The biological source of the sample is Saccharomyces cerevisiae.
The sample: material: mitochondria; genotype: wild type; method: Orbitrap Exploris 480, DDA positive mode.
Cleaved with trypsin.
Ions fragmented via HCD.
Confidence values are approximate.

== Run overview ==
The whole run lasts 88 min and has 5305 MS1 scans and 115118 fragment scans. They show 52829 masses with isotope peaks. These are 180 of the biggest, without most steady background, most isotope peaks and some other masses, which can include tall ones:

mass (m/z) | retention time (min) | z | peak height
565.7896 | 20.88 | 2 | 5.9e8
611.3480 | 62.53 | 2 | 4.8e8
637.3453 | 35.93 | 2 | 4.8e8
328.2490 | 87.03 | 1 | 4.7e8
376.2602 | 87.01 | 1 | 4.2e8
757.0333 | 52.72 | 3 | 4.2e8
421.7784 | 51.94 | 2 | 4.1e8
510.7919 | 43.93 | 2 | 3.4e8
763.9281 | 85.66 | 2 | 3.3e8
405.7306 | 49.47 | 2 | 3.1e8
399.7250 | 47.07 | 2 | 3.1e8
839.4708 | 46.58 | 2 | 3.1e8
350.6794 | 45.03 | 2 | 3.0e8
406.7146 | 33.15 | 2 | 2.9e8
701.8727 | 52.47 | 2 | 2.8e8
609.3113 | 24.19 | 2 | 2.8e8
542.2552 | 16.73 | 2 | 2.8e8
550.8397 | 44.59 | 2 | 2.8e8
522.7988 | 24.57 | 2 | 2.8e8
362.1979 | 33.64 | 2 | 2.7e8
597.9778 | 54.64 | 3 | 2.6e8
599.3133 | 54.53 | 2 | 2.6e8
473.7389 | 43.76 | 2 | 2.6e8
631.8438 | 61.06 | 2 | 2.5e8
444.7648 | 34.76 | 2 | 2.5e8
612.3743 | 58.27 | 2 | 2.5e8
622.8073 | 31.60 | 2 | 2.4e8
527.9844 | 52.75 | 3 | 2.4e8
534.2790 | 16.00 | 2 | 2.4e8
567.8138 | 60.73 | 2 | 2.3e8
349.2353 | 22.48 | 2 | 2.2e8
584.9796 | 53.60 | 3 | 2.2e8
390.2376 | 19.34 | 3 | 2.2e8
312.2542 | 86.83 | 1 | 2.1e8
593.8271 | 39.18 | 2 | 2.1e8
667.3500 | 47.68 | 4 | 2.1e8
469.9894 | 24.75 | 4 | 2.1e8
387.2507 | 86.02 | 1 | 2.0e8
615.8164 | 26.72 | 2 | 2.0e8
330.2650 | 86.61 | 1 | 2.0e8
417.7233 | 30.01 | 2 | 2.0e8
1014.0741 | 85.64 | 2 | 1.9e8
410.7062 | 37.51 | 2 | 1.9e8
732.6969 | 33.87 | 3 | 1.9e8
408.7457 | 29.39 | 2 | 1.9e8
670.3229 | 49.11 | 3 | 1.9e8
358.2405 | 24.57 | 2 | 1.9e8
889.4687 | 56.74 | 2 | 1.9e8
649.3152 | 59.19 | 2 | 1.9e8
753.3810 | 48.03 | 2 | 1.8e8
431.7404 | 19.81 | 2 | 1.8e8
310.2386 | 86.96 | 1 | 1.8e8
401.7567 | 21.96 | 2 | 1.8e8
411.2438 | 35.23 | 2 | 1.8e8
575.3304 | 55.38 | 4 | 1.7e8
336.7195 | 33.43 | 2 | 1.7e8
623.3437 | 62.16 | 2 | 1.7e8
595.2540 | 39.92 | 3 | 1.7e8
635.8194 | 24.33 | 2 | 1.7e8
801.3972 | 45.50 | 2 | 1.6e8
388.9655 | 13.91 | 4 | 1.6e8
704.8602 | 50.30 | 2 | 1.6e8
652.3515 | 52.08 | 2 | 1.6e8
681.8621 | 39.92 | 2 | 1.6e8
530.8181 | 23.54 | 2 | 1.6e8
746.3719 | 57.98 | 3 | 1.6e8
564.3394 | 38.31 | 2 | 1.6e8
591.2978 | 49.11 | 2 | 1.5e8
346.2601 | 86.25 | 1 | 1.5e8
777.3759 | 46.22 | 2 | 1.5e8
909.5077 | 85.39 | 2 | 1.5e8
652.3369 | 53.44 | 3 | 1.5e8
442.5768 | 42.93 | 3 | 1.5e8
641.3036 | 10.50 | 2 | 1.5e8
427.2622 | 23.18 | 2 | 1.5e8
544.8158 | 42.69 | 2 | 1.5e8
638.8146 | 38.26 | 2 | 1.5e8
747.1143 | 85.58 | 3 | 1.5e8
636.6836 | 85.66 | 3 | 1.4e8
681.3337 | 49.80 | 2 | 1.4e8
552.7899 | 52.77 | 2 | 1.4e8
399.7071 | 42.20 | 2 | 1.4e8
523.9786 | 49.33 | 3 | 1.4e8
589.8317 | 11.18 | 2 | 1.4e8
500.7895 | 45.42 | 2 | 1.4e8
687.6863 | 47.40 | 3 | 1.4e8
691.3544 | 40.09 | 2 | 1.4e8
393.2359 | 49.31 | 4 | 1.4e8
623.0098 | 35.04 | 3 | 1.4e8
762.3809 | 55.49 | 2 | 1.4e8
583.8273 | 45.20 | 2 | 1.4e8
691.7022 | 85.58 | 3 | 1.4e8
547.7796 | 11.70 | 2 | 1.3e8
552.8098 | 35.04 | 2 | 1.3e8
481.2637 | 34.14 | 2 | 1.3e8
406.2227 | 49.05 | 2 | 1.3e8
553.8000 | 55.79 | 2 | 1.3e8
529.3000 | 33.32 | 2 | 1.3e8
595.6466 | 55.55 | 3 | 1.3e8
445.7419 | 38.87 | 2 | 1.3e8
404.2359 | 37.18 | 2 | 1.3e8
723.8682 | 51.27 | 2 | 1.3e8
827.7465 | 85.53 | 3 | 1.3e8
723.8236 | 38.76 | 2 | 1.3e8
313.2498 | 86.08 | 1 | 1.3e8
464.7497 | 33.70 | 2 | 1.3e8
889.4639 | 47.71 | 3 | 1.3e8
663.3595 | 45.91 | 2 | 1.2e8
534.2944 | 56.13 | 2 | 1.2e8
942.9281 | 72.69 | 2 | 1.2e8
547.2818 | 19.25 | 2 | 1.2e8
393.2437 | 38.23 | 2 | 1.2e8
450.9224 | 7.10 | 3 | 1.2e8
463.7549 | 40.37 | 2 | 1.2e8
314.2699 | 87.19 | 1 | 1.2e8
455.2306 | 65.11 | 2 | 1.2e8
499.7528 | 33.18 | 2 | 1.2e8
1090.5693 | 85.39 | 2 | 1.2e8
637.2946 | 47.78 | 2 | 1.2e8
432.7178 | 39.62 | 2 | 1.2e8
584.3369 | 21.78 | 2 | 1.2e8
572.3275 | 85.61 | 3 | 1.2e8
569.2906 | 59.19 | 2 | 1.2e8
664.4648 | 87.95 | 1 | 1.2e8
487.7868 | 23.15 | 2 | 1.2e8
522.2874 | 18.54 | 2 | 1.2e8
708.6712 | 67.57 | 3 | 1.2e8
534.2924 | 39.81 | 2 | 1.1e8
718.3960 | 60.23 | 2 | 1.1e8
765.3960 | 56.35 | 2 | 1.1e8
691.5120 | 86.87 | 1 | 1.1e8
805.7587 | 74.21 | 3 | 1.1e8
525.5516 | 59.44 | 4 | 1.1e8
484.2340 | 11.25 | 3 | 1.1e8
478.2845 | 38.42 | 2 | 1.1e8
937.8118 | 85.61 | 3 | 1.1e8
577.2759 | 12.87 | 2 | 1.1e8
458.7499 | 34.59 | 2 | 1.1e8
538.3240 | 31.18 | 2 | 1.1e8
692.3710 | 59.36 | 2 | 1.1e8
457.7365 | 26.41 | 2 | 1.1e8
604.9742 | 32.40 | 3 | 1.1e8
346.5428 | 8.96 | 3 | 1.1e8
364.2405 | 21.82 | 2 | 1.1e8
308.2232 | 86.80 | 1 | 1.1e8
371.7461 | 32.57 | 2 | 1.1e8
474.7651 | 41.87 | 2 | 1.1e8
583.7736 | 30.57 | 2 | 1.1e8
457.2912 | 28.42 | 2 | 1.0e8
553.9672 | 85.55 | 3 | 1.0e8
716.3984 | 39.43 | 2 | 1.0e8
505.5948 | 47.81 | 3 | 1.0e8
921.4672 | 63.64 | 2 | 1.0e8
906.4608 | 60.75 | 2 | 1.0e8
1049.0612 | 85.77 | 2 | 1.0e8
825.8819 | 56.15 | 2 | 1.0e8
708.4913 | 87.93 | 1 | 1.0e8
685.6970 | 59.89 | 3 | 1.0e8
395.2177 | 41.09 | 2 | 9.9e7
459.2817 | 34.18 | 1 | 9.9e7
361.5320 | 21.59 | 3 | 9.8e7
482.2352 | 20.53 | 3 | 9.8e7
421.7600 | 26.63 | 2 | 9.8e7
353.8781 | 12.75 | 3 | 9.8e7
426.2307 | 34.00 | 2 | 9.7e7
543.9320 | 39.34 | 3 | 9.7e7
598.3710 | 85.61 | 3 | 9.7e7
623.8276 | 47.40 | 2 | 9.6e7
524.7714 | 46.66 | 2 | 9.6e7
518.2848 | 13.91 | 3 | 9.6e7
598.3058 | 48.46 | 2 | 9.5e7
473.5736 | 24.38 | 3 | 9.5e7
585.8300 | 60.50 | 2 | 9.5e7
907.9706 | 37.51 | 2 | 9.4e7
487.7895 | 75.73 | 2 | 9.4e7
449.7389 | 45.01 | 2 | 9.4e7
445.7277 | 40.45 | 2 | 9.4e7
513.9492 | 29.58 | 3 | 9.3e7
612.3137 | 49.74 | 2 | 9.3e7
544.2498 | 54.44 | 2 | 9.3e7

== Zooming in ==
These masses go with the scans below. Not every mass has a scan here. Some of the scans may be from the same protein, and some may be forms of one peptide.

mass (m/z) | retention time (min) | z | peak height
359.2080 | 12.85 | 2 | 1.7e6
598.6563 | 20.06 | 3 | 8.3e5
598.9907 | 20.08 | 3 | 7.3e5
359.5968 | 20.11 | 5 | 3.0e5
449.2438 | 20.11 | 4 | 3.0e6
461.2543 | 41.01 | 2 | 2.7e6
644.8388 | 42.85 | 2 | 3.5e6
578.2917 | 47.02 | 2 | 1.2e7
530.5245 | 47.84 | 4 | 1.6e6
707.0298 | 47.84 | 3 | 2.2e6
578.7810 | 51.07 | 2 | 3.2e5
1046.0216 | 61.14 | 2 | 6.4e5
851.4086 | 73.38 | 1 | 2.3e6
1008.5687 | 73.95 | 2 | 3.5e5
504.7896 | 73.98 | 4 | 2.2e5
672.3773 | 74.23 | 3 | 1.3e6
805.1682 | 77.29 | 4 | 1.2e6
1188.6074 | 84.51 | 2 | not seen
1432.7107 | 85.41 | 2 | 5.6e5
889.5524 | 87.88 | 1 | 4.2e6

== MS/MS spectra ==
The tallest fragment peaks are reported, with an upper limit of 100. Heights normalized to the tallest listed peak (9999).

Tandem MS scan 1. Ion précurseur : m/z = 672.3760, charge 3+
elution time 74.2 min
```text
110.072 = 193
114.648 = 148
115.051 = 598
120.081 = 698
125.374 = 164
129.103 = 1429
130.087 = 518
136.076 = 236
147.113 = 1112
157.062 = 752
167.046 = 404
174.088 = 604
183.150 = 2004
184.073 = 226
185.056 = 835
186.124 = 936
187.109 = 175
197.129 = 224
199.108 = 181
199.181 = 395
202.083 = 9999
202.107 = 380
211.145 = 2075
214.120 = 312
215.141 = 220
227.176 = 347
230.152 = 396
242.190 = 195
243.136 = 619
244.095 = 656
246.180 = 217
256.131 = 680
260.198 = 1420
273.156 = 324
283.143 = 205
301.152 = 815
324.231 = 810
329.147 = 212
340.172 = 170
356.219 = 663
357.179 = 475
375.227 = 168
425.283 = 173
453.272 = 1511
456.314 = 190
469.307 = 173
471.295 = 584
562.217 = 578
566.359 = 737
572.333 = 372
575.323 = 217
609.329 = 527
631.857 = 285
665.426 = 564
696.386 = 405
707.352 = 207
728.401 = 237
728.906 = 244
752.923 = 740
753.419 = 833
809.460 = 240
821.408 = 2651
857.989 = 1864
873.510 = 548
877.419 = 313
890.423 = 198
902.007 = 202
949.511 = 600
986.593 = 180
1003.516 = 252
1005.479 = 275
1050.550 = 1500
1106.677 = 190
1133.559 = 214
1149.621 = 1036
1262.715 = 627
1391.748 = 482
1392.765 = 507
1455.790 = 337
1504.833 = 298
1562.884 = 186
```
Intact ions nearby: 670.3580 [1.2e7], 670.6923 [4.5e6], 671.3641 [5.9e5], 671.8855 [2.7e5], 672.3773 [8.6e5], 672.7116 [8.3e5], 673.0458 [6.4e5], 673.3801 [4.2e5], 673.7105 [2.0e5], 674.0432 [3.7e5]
Plausible peptides:
  SNVPLIELVTKPDFSDIK (prob. 0.99)
Assignments:
Imm-F: 120.081
y(1)-H2O: 129.103
y(1)-NH3: 130.087
y(1): 147.113
a(2): 174.088
int(PL-CO): 183.150
b(2)-H2O: 184.073
b(2)-NH3: 185.056
int(NV-CO): 186.124
int(VP): 197.129
int(LI-CO): 199.181
b(2): 202.083
int(PL): 211.145
int(NV): 214.120
int(IE-CO): 215.141
int(LI): 227.176
int(TK): 230.152
int(IE): 243.136
y(2): 260.198
a(3): 273.156
b(3)-H2O: 283.143
b(3): 301.152
int(PLI): 324.231
int(LIE): 356.219
y(3): 375.227
int(PLIE): 453.272
int(LIEL): 469.307
int(PDFSD): 562.217
int(PLIEL): 566.359
y(5): 609.329
y(11)^2: 631.857
int(PLIELV): 665.426
y(12)^2: 696.386
y(13)^2: 752.923
b(7): 753.419
y(14)^2: 809.460
y(7): 821.408
y(15)^2: 857.989
y(8): 949.511
y(9): 1050.550
y(10): 1149.621
y(11): 1262.715
y(12): 1391.748
y(13): 1504.833

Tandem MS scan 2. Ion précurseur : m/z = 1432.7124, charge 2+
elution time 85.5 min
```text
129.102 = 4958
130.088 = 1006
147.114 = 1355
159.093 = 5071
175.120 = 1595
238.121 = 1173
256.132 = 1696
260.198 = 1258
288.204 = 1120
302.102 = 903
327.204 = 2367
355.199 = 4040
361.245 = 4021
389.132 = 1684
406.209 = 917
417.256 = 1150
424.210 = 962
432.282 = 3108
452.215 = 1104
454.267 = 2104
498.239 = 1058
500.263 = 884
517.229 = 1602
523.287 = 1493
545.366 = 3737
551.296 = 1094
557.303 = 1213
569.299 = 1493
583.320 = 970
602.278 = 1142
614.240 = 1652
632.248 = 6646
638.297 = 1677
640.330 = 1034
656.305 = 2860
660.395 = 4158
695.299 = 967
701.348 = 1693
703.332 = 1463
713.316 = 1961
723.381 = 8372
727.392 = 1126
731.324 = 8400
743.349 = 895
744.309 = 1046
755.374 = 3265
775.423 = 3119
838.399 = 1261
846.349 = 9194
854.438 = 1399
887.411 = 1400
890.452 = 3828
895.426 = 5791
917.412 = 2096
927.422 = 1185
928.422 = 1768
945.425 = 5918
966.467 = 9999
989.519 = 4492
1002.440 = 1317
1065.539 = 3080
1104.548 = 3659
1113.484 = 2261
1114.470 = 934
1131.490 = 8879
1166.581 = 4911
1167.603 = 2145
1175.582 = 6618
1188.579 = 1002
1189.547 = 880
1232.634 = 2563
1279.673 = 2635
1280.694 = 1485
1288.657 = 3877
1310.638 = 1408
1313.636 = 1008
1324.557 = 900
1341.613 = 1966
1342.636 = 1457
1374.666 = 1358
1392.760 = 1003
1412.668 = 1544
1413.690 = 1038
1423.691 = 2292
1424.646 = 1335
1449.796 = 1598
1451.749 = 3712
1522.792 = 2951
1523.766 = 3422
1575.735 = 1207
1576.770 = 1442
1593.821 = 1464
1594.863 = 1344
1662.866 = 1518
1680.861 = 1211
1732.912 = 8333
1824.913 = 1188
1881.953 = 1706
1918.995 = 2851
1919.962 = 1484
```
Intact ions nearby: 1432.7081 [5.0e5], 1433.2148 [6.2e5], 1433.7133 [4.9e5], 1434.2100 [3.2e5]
Plausible peptides:
  DEGSKDVDVGEPIAYIADVDDDLATIK at M+1 (prob. 0.90)
Assignments:
y(1)-H2O: 129.102
y(1)-NH3: 130.088
y(1): 147.114
y(2): 260.198
b(3): 302.102
y(3): 361.245
b(4): 389.132
y(4): 432.282
b(5): 517.229
y(5): 545.366
b(6)-H2O: 614.240
b(6): 632.248
y(6): 660.395
a(7): 703.332
b(7)-H2O: 713.316
b(7): 731.324
y(7): 775.423
b(8): 846.349
y(8): 890.452
b(9)-H2O: 927.422
b(9)-H2O 13C: 928.422
b(9): 945.425
y(9): 989.519
b(10): 1002.440
y(10): 1104.548
b(11)-H2O: 1113.484
b(11)-NH3: 1114.470
b(11): 1131.490
y(11): 1175.582
y(12): 1288.657
a(13): 1313.636
b(13): 1341.613
y(26)^2: 1374.666
b(14): 1412.668
precursor-NH3^2: 1423.691
y(13): 1451.749
y(14): 1522.792
b(15): 1575.735
y(16): 1732.912
y(18): 1918.995

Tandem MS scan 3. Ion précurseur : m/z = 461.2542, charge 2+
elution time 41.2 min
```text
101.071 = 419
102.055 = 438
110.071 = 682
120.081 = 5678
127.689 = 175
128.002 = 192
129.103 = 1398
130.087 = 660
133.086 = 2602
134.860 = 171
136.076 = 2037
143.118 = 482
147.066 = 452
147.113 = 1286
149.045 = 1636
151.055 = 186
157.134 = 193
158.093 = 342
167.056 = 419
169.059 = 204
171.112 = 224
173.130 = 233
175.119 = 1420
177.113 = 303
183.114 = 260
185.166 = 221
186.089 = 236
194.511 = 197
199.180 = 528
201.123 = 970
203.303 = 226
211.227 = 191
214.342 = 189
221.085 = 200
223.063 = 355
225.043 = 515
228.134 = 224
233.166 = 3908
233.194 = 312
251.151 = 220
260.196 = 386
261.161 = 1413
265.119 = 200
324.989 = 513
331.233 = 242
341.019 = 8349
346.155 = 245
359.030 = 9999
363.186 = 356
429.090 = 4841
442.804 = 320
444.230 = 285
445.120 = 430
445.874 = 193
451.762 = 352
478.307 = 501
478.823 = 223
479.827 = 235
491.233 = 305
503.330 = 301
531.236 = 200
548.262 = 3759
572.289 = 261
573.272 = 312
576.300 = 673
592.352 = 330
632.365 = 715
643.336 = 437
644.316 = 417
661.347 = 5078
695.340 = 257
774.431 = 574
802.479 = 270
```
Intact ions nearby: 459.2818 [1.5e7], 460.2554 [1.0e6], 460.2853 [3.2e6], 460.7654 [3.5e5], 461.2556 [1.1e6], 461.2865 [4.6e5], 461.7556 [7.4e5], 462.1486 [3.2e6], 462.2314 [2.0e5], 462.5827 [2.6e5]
Plausible peptides:
  FLIGQGMR (prob. 0.99)
Assignments:
Imm-Q: 101.071
Imm-F: 120.081
y(1)-NH3: 158.093
y(1): 175.119
a(2): 233.166
b(2): 261.161
y(3)-NH3: 346.155
y(3): 363.186
y(5)-NH3: 531.236
y(5): 548.262
y(6)-NH3: 644.316
y(6): 661.347
y(7): 774.431

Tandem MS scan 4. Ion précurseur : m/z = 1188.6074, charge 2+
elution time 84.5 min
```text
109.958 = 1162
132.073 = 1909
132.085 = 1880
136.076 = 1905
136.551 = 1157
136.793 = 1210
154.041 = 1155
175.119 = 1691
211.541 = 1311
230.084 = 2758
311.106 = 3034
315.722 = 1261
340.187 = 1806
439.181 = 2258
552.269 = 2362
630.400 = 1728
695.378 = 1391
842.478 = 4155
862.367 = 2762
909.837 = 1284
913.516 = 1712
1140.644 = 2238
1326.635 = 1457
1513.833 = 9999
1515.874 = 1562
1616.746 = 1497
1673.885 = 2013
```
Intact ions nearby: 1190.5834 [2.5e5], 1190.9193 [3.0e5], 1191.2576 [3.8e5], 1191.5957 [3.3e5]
Plausible peptides:
  YM(+15.99)PDPELPYINLAPDVISGVR at M+1 (prob. 0.90)
Assignments:
Imm-Y: 136.076
y(1): 175.119
b(2): 311.106
int(PEL): 340.187
int(PDPE): 439.181
int(PDPEL): 552.269
y(6): 630.400
y(8): 842.478
b(7): 862.367
y(9): 913.516
y(11): 1140.644
y(14): 1513.833

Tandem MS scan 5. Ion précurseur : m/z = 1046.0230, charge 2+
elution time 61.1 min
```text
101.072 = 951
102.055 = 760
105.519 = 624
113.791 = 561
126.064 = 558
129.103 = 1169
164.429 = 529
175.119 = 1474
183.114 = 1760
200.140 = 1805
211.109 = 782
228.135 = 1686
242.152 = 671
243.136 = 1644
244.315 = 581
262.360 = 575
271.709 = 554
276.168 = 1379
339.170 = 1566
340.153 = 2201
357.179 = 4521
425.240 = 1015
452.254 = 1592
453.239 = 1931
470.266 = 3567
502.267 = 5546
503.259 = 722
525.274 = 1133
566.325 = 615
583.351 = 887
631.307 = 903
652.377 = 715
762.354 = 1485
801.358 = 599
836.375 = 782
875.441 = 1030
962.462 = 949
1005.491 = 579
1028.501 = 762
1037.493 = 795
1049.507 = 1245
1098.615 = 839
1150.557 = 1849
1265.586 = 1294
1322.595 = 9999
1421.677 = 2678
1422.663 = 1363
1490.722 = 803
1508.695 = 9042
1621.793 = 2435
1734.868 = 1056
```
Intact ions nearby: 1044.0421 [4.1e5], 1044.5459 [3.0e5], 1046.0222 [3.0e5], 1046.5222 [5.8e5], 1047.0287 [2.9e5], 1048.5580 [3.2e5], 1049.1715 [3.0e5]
Plausible peptides:
  QVELISVGDTSSLMEPETR (prob. 0.99)
Assignments:
a(1): 101.072
Imm-E: 102.055
y(1): 175.119
a(2): 200.140
b(2)-NH3: 211.109
b(2): 228.135
int(EL): 243.136
y(2): 276.168
b(3)-H2O: 339.170
b(3)-NH3: 340.153
b(3): 357.179
b(4)-H2O: 452.254
b(4)-NH3: 453.239
b(4): 470.266
y(4): 502.267
b(5)-NH3: 566.325
b(5): 583.351
y(5): 631.307
b(6)-H2O: 652.377
y(6): 762.354
y(7): 875.441
y(8): 962.462
precursor-NH3^2: 1037.493
y(9): 1049.507
y(10): 1150.557
y(11): 1265.586
y(12): 1322.595
y(13): 1421.677
y(14)-H2O: 1490.722
y(14): 1508.695
y(15): 1621.793
y(16): 1734.868

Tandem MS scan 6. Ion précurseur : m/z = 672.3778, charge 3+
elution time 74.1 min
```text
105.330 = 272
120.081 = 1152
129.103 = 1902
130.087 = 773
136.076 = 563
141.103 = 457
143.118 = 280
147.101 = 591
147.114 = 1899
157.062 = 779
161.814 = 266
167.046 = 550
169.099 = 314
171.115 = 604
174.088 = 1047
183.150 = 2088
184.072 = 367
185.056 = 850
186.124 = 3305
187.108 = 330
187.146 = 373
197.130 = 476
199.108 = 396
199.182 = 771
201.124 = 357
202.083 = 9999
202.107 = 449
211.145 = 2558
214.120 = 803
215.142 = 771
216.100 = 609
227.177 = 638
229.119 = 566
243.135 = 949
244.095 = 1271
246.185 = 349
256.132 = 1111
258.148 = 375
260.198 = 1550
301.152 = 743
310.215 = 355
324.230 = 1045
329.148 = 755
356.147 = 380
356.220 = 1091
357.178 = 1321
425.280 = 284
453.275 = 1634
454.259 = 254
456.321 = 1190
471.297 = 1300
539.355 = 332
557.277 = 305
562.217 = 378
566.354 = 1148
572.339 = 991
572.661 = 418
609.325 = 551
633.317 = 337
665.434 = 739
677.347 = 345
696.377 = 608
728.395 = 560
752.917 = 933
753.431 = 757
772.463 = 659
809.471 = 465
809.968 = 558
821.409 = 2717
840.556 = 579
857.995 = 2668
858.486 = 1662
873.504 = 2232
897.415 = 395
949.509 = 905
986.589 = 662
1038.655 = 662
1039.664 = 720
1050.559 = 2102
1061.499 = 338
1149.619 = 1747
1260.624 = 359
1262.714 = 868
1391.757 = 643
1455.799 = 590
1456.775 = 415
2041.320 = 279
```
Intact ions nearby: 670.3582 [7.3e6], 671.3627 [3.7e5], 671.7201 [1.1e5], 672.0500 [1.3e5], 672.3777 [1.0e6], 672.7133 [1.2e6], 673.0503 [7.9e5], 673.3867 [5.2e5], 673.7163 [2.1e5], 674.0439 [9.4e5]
Same precursor as scan 1 and at about the same time. Shared peaks include that scan's y(9), y(10), y(11), y(12), y(12)^2, y(13)^2, y(14)^2 and y(15)^2.
Plausible peptides:
  SNVPLIELVTKPDFSDIK (prob. 0.99)
Assignments:
Imm-F: 120.081
y(1)-H2O: 129.103
y(1)-NH3: 130.087
y(1): 147.114
a(2): 174.088
b(2)-H2O: 184.072
b(2)-NH3: 185.056
b(2): 202.083
y(2): 260.198
b(3): 301.152
int(VPL): 310.215
int(PLI): 324.230
int(LIE): 356.220
int(PLIE): 453.275
int(PDFSD): 562.217
int(PLIEL): 566.354
y(5): 609.325
y(12)^2: 696.377
y(13)^2: 752.917
b(7): 753.431
y(14)^2: 809.471
y(14)^2 13C: 809.968
y(7): 821.409
y(15)^2: 857.995
y(8): 949.509
y(9): 1050.559
y(10): 1149.619
y(11): 1262.714
y(12): 1391.757

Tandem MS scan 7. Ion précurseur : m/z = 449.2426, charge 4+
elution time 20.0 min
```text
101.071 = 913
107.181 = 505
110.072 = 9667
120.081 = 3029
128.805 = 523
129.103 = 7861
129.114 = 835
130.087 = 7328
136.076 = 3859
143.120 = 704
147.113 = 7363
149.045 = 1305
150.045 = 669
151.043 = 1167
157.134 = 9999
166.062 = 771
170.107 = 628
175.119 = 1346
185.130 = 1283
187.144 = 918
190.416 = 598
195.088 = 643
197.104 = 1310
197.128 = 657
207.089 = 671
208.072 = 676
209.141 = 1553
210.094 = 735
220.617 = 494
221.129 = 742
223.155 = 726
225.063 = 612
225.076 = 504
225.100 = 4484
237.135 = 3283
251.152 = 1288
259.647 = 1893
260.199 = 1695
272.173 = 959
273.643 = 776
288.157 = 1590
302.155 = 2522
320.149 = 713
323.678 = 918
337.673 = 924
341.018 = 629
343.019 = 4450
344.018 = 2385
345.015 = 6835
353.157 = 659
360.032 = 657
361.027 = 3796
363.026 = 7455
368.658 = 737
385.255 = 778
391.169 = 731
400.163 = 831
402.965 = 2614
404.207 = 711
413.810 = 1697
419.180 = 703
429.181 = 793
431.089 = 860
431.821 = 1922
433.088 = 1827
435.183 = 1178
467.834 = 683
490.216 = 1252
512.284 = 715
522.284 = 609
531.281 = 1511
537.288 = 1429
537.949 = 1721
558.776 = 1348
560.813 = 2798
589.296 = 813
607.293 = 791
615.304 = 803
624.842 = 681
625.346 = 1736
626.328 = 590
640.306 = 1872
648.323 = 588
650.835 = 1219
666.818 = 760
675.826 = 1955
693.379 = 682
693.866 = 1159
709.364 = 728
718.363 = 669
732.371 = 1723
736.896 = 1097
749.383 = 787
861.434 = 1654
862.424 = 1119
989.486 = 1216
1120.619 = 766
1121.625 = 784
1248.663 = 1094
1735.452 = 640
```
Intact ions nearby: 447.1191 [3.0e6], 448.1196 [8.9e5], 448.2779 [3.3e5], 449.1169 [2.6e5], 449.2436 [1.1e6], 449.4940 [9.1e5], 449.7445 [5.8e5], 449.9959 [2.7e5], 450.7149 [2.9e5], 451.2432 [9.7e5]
Plausible peptides:
  AIHSHGAPFRPEYALK (prob. 0.99)
Assignments:
Imm-H: 110.072
Imm-F: 120.081
y(1)-H2O: 129.103
Imm-R: 129.114
y(1)-NH3: 130.087
Imm-Y: 136.076
y(1): 147.113
a(2): 157.134
b(2): 185.130
y(2): 260.199
b(5)^2: 273.643
b(6)^2: 302.155
b(7)^2: 337.673
int(SHGA): 353.157
int(HSHG): 419.180
y(8)^2: 512.284
y(14)^3: 537.288
y(9)^2: 560.813
y(11)^2: 624.842
b(12)^2: 650.835
y(12)^2: 693.379
b(13)^2: 732.371
y(13)^2: 736.896
y(9): 1120.619
y(9) 13C: 1121.625
y(11): 1248.663

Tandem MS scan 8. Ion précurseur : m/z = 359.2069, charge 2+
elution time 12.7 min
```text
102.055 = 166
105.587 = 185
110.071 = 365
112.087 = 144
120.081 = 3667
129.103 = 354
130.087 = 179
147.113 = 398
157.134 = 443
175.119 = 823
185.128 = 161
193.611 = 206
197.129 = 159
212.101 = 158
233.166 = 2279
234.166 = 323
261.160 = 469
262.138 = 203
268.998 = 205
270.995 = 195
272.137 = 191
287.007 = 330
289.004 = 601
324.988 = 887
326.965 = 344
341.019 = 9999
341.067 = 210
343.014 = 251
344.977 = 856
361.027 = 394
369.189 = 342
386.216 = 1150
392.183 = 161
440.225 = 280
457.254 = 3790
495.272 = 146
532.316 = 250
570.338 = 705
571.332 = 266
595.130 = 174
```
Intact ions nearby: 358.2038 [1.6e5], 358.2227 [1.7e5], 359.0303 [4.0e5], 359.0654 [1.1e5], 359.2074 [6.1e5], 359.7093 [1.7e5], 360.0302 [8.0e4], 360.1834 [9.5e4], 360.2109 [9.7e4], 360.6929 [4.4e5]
Plausible peptides: no peptide assigned

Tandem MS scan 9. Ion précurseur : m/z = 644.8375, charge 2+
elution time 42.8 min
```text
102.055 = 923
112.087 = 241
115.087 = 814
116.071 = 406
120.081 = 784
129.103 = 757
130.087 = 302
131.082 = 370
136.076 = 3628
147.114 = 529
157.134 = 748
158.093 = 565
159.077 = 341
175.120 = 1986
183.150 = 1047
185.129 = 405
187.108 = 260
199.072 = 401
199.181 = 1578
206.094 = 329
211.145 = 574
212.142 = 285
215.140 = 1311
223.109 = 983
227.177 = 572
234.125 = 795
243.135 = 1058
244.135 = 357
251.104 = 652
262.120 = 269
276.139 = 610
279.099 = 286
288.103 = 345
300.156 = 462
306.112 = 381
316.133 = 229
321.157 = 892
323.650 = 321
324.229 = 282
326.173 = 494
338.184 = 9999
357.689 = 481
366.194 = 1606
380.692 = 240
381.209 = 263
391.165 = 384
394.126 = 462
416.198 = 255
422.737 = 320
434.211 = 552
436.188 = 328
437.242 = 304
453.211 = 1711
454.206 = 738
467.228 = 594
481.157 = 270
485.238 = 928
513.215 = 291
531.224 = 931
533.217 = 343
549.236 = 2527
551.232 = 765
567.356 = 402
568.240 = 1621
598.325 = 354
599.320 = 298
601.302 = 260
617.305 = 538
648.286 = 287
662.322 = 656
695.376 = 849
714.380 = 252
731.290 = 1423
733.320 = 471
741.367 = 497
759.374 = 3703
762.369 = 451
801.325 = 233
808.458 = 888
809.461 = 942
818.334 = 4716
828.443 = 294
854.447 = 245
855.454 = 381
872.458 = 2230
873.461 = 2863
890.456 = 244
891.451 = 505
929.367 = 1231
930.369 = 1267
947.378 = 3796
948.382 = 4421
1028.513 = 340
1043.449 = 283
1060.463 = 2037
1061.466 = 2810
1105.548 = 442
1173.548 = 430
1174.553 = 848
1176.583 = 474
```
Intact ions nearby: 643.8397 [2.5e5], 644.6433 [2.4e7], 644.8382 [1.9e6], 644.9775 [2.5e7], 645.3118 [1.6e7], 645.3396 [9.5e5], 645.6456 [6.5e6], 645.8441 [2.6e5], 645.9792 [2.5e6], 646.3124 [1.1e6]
Plausible peptides: unidentified

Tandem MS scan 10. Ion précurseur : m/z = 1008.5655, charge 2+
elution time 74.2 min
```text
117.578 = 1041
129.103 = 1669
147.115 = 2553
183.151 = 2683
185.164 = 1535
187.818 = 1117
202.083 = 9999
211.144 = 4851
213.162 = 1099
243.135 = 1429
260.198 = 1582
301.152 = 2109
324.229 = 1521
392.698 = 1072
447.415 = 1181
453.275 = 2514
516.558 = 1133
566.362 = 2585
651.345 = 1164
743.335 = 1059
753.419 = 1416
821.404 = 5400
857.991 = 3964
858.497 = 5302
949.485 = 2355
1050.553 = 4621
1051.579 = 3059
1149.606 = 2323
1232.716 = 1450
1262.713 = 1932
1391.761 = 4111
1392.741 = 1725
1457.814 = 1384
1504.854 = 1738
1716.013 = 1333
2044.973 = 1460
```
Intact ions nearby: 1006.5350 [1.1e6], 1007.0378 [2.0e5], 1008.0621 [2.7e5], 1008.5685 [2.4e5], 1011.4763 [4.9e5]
Plausible peptides:
  SNVPLIELVTKPDFSDIK at M+1 (prob. 0.99)
Assignments:
y(1)-H2O: 129.103
y(1): 147.115
int(PL-CO): 183.151
int(LV-CO): 185.164
b(2): 202.083
int(PL): 211.144
int(LV): 213.162
int(IE): 243.135
y(2): 260.198
b(3): 301.152
int(PLI): 324.229
int(PLIE): 453.275
int(PLIEL): 566.362
b(7): 753.419
y(7): 821.404
y(15)^2: 857.991
y(15)^2 13C: 858.497
y(8): 949.485
y(9): 1050.553
y(10): 1149.606
y(11): 1262.713
y(12): 1391.761
y(13): 1504.854

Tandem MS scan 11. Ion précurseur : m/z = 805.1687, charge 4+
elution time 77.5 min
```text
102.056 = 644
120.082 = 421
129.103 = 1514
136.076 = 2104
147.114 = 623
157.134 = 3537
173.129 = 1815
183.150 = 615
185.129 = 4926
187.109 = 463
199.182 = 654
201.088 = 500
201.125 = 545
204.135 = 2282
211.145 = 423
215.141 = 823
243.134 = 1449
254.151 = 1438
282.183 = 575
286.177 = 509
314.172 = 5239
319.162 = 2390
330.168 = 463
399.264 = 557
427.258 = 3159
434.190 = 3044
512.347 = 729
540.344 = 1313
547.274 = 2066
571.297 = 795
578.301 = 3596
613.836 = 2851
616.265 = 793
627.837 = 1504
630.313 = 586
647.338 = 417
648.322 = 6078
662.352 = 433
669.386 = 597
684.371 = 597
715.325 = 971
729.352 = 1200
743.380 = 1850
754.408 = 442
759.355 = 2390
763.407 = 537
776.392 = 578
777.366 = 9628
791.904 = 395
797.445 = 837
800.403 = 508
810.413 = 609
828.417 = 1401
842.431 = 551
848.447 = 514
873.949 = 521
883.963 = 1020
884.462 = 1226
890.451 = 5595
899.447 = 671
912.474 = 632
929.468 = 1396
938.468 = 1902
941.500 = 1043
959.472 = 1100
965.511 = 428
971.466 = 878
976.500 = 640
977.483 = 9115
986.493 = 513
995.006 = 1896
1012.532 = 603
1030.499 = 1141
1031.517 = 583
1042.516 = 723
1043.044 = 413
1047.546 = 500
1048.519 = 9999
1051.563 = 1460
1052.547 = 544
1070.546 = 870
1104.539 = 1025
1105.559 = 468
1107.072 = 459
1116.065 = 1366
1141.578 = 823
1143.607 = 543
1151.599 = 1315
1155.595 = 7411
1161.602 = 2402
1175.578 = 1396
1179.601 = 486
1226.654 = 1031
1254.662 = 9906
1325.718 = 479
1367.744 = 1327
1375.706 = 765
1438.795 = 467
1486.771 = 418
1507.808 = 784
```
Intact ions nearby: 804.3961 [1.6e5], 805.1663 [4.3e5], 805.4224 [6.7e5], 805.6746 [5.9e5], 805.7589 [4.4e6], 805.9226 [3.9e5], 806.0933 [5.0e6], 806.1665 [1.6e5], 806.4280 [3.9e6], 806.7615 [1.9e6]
Plausible peptides:
  ILKDEGSKDVDVGEPIAYIADVDDDLATIK (prob. 0.90)
Assignments:
Imm-E: 102.056
y(1)-H2O: 129.103
Imm-Y: 136.076
y(1): 147.114
a(2): 199.182
b(7): 743.380
b(15)^2: 791.904
b(16)^2: 848.447
b(17)^2: 883.963
b(17)^2 13C: 884.462
y(8): 890.451
b(26)^3: 929.468
b(18)^2: 965.511
y(10): 1104.539
b(22)-H2O^2: 1155.595
y(11): 1175.578

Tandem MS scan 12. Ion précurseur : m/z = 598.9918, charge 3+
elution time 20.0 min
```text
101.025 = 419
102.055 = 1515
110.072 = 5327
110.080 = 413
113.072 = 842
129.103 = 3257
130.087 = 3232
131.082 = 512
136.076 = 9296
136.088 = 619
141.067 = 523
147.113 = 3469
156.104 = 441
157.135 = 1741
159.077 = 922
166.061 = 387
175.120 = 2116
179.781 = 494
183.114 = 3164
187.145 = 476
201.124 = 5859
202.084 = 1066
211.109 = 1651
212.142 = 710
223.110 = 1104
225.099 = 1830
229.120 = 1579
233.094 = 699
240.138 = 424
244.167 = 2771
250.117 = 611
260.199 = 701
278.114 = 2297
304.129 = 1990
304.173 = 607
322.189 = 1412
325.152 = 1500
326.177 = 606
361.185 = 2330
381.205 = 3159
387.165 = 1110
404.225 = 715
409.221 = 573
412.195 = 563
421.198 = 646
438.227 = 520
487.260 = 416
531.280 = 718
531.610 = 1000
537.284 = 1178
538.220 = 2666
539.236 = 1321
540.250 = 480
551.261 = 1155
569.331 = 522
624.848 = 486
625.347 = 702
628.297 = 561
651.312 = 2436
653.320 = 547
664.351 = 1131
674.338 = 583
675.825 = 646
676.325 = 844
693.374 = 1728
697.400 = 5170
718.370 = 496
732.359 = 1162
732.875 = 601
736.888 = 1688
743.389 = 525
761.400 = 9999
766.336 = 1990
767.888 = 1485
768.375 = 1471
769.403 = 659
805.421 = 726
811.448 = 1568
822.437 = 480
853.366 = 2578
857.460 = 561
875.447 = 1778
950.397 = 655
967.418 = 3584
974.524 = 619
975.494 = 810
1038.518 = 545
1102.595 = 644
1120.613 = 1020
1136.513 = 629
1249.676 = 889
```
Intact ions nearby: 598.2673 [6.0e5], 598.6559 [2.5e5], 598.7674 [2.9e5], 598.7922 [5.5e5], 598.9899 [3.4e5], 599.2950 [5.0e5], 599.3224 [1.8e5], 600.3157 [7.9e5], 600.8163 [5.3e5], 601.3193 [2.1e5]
Plausible peptides:
  AIHSHGAPFRPEYALK at M+1 (prob. 0.99)
Assignments:
Imm-E: 102.055
Imm-H: 110.072
y(1)-H2O: 129.103
y(1)-NH3: 130.087
Imm-Y: 136.076
y(1): 147.113
a(2): 157.135
y(2): 260.199
b(3)-H2O: 304.173
b(3): 322.189
b(4): 409.221
y(14)^3: 537.284
y(11)^2: 624.848
y(11)^2 13C: 625.347
b(7): 674.338
y(12)^2: 693.374
b(13)^2: 732.359
y(13)^2: 736.888
b(14)^2: 767.888
y(14)^2: 805.421
y(9)-H2O: 1102.595
y(9): 1120.613

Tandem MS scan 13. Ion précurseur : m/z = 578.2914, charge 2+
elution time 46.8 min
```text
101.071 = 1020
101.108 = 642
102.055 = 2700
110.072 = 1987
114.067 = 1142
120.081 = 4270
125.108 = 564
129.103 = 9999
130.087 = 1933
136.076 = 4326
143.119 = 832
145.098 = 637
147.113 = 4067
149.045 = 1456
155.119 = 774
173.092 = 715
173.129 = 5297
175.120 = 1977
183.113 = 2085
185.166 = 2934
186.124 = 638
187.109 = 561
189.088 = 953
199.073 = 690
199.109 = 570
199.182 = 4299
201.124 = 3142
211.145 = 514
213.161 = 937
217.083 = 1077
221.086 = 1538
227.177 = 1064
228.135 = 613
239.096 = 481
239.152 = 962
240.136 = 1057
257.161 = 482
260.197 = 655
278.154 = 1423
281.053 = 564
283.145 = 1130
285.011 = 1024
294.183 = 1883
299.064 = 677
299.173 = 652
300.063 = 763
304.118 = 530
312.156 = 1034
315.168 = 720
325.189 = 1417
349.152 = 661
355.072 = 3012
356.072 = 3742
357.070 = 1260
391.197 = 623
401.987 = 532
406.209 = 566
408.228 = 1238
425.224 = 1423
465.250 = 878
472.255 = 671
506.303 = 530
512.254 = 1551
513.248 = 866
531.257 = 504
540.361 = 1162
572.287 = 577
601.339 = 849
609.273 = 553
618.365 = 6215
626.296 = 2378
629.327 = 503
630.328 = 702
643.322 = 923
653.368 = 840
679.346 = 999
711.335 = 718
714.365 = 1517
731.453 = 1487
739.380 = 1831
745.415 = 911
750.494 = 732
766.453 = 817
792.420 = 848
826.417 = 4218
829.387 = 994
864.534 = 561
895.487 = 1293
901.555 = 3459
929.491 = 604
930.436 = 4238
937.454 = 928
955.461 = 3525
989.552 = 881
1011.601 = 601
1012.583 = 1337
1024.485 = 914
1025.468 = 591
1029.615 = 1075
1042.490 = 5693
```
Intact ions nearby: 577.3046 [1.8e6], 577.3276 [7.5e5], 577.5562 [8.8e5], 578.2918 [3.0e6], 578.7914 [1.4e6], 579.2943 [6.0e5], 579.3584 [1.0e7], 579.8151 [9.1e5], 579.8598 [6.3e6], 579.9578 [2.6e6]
Plausible peptides:
  LSESLNSFMK (prob. 0.99)
Assignments:
Imm-K: 101.108
Imm-E: 102.055
Imm-F: 120.081
y(1)-H2O: 129.103
y(1)-NH3: 130.087
y(1): 147.113
a(2): 173.129
b(2)-H2O: 183.113
b(2): 201.124
y(2): 278.154
b(3)-H2O: 312.156
int(SLN): 315.168
int(NSF): 349.152
y(3): 425.224
y(4): 512.254
y(5)-NH3: 609.273
y(5): 626.296
y(6): 739.380
y(7): 826.417
y(8)-H2O: 937.454
y(8): 955.461
y(9)-H2O: 1024.485
y(9)-NH3: 1025.468
y(9): 1042.490

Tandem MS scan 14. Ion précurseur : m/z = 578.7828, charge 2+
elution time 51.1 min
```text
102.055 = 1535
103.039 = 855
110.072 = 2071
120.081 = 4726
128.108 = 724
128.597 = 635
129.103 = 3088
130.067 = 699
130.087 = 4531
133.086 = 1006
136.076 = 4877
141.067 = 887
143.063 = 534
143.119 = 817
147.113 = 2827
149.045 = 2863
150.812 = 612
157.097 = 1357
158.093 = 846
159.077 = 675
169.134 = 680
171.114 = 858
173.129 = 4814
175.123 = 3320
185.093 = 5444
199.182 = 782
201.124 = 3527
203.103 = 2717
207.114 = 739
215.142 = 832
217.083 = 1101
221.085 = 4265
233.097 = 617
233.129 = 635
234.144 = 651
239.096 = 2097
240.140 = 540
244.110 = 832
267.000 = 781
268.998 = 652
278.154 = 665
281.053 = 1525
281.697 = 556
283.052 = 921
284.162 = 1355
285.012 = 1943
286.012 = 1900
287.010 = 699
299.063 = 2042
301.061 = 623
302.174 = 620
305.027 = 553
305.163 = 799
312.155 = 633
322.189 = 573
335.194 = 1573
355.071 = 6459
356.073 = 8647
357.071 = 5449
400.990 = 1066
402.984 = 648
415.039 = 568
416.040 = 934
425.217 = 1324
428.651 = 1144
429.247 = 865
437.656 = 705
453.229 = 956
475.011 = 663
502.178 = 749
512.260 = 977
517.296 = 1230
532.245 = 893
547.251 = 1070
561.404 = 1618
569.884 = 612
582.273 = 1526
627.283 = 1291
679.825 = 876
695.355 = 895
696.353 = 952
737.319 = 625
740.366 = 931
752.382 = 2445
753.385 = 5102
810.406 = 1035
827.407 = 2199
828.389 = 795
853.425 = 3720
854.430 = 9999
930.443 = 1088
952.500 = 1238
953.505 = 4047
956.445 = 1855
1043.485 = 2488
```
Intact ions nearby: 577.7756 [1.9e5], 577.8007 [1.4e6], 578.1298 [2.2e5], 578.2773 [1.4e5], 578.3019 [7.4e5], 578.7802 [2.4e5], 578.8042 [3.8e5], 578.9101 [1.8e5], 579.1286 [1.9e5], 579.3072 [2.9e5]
Against scan 13, this peptide measures about 0.98 Da heavier. Recurring here: that scan's b(2), y(1), y(2), y(3) and y(4). Shifted by that mass: scan 13's y(5) to 627.283, y(6) to 740.366, y(7) to 827.407, y(8) to 956.445, y(9) to 1043.485.
Plausible peptides:
  LSESLN(+0.98)SFMK (prob. 0.99)
Assignments:
Imm-E: 102.055
Imm-F: 120.081
y(1)-H2O: 129.103
y(1)-NH3: 130.087
y(1): 147.113
a(2): 173.129
b(2): 201.124
y(2): 278.154
a(3): 302.174
b(3)-H2O: 312.155
y(3): 425.217
y(4): 512.260
y(5): 627.283
y(6): 740.366
y(7): 827.407
y(8): 956.445
y(9): 1043.485

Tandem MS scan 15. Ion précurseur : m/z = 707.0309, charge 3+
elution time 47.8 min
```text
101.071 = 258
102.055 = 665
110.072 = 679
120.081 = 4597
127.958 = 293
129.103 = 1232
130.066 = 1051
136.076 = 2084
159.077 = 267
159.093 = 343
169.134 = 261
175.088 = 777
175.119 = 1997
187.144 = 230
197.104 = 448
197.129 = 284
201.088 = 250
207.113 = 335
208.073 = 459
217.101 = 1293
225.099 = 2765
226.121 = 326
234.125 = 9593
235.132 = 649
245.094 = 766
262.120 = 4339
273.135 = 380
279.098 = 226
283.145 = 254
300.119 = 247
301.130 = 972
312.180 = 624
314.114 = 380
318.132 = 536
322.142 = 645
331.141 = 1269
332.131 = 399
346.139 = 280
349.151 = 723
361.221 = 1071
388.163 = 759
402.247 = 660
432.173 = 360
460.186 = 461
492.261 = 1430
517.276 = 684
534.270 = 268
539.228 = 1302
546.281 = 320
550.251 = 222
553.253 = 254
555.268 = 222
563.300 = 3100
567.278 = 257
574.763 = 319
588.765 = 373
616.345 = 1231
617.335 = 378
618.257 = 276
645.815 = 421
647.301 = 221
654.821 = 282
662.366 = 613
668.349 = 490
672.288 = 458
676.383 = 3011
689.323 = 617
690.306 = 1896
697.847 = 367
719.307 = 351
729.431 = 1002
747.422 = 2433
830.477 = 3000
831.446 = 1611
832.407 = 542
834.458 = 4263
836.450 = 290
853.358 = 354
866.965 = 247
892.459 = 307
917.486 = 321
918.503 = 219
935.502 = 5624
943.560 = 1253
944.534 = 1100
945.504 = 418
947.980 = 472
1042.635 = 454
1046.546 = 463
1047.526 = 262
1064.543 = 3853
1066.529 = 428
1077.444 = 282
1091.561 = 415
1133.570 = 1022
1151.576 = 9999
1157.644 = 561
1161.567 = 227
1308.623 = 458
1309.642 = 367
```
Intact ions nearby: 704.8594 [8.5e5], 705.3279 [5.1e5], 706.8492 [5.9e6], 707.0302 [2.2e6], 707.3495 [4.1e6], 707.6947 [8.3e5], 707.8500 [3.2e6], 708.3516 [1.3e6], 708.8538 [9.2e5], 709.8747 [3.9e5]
Plausible peptides:
  SHYTETDKDVITLVDLNR (prob. 0.99)
Assignments:
Imm-E: 102.055
Imm-H: 110.072
Imm-Y: 136.076
y(1): 175.119
a(2): 197.104
b(2): 225.099
b(3): 388.163
y(3): 402.247
y(4): 517.276
b(9)^2: 539.228
b(10)^2: 588.765
y(5): 616.345
b(5): 618.257
b(6): 719.307
y(6): 729.431
y(7): 830.477
y(8): 943.560
y(9): 1042.635
b(9): 1077.444
y(10): 1157.644
Looks chimeric with: NFSETSALAMSVR/2 at m/z 706.85, with b(2) 262.120, b(3) 349.151, y(3) 361.221, y(4) 492.261, y(5) 563.300, y(6) 676.383, y(7) 747.422, y(8) 834.458, y(9) 935.502, y(10) 1064.543, y(11) 1151.576

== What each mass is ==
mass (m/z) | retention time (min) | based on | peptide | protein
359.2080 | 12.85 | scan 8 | not assigned | -
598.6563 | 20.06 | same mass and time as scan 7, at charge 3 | AIHSHGAPFRPEYALK | PET112
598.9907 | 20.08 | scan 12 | AIHSHGAPFRPEYALK at M+1 | PET112
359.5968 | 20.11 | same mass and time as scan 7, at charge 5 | AIHSHGAPFRPEYALK | PET112
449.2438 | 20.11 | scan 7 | AIHSHGAPFRPEYALK | PET112
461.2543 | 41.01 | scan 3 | FLIGQGMR | PET112
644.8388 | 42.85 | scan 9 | not assigned | -
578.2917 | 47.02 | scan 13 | LSESLNSFMK | PDX1
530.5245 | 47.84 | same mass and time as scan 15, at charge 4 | SHYTETDKDVITLVDLNR | PET112
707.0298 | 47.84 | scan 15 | SHYTETDKDVITLVDLNR | PET112
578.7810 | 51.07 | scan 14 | LSESLN(+0.98)SFMK | PDX1
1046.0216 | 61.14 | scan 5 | QVELISVGDTSSLMEPETR | PET112
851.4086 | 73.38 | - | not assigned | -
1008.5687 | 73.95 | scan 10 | SNVPLIELVTKPDFSDIK at M+1 | PET112
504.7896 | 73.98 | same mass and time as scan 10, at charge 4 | SNVPLIELVTKPDFSDIK at M+1 | PET112
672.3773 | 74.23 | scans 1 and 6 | SNVPLIELVTKPDFSDIK | PET112
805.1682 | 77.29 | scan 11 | ILKDEGSKDVDVGEPIAYIADVDDDLATIK | PDX1
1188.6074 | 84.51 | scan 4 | YM(+15.99)PDPELPYINLAPDVISGVR at M+1 | PET112
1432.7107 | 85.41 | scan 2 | DEGSKDVDVGEPIAYIADVDDDLATIK at M+1 | PDX1
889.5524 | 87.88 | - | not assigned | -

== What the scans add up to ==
- Scans 1, 3, 4, 5, 6, 7, 10, 12 and 15: 6 peptides of Glutamyl-tRNA(Gln) amidotransferase subunit B, mitochondrial (PET112, P33893). These scans cover residues 15-30, 162-197, 261-279, 300-320 and 511-518 of its 541 residues.
- Scans 2, 11, 13 and 14: 3 peptides of Pyruvate dehydrogenase complex protein X component, mitochondrial (PDX1, P16451). These scans cover residues 89-118 and 281-290 of its 410 residues.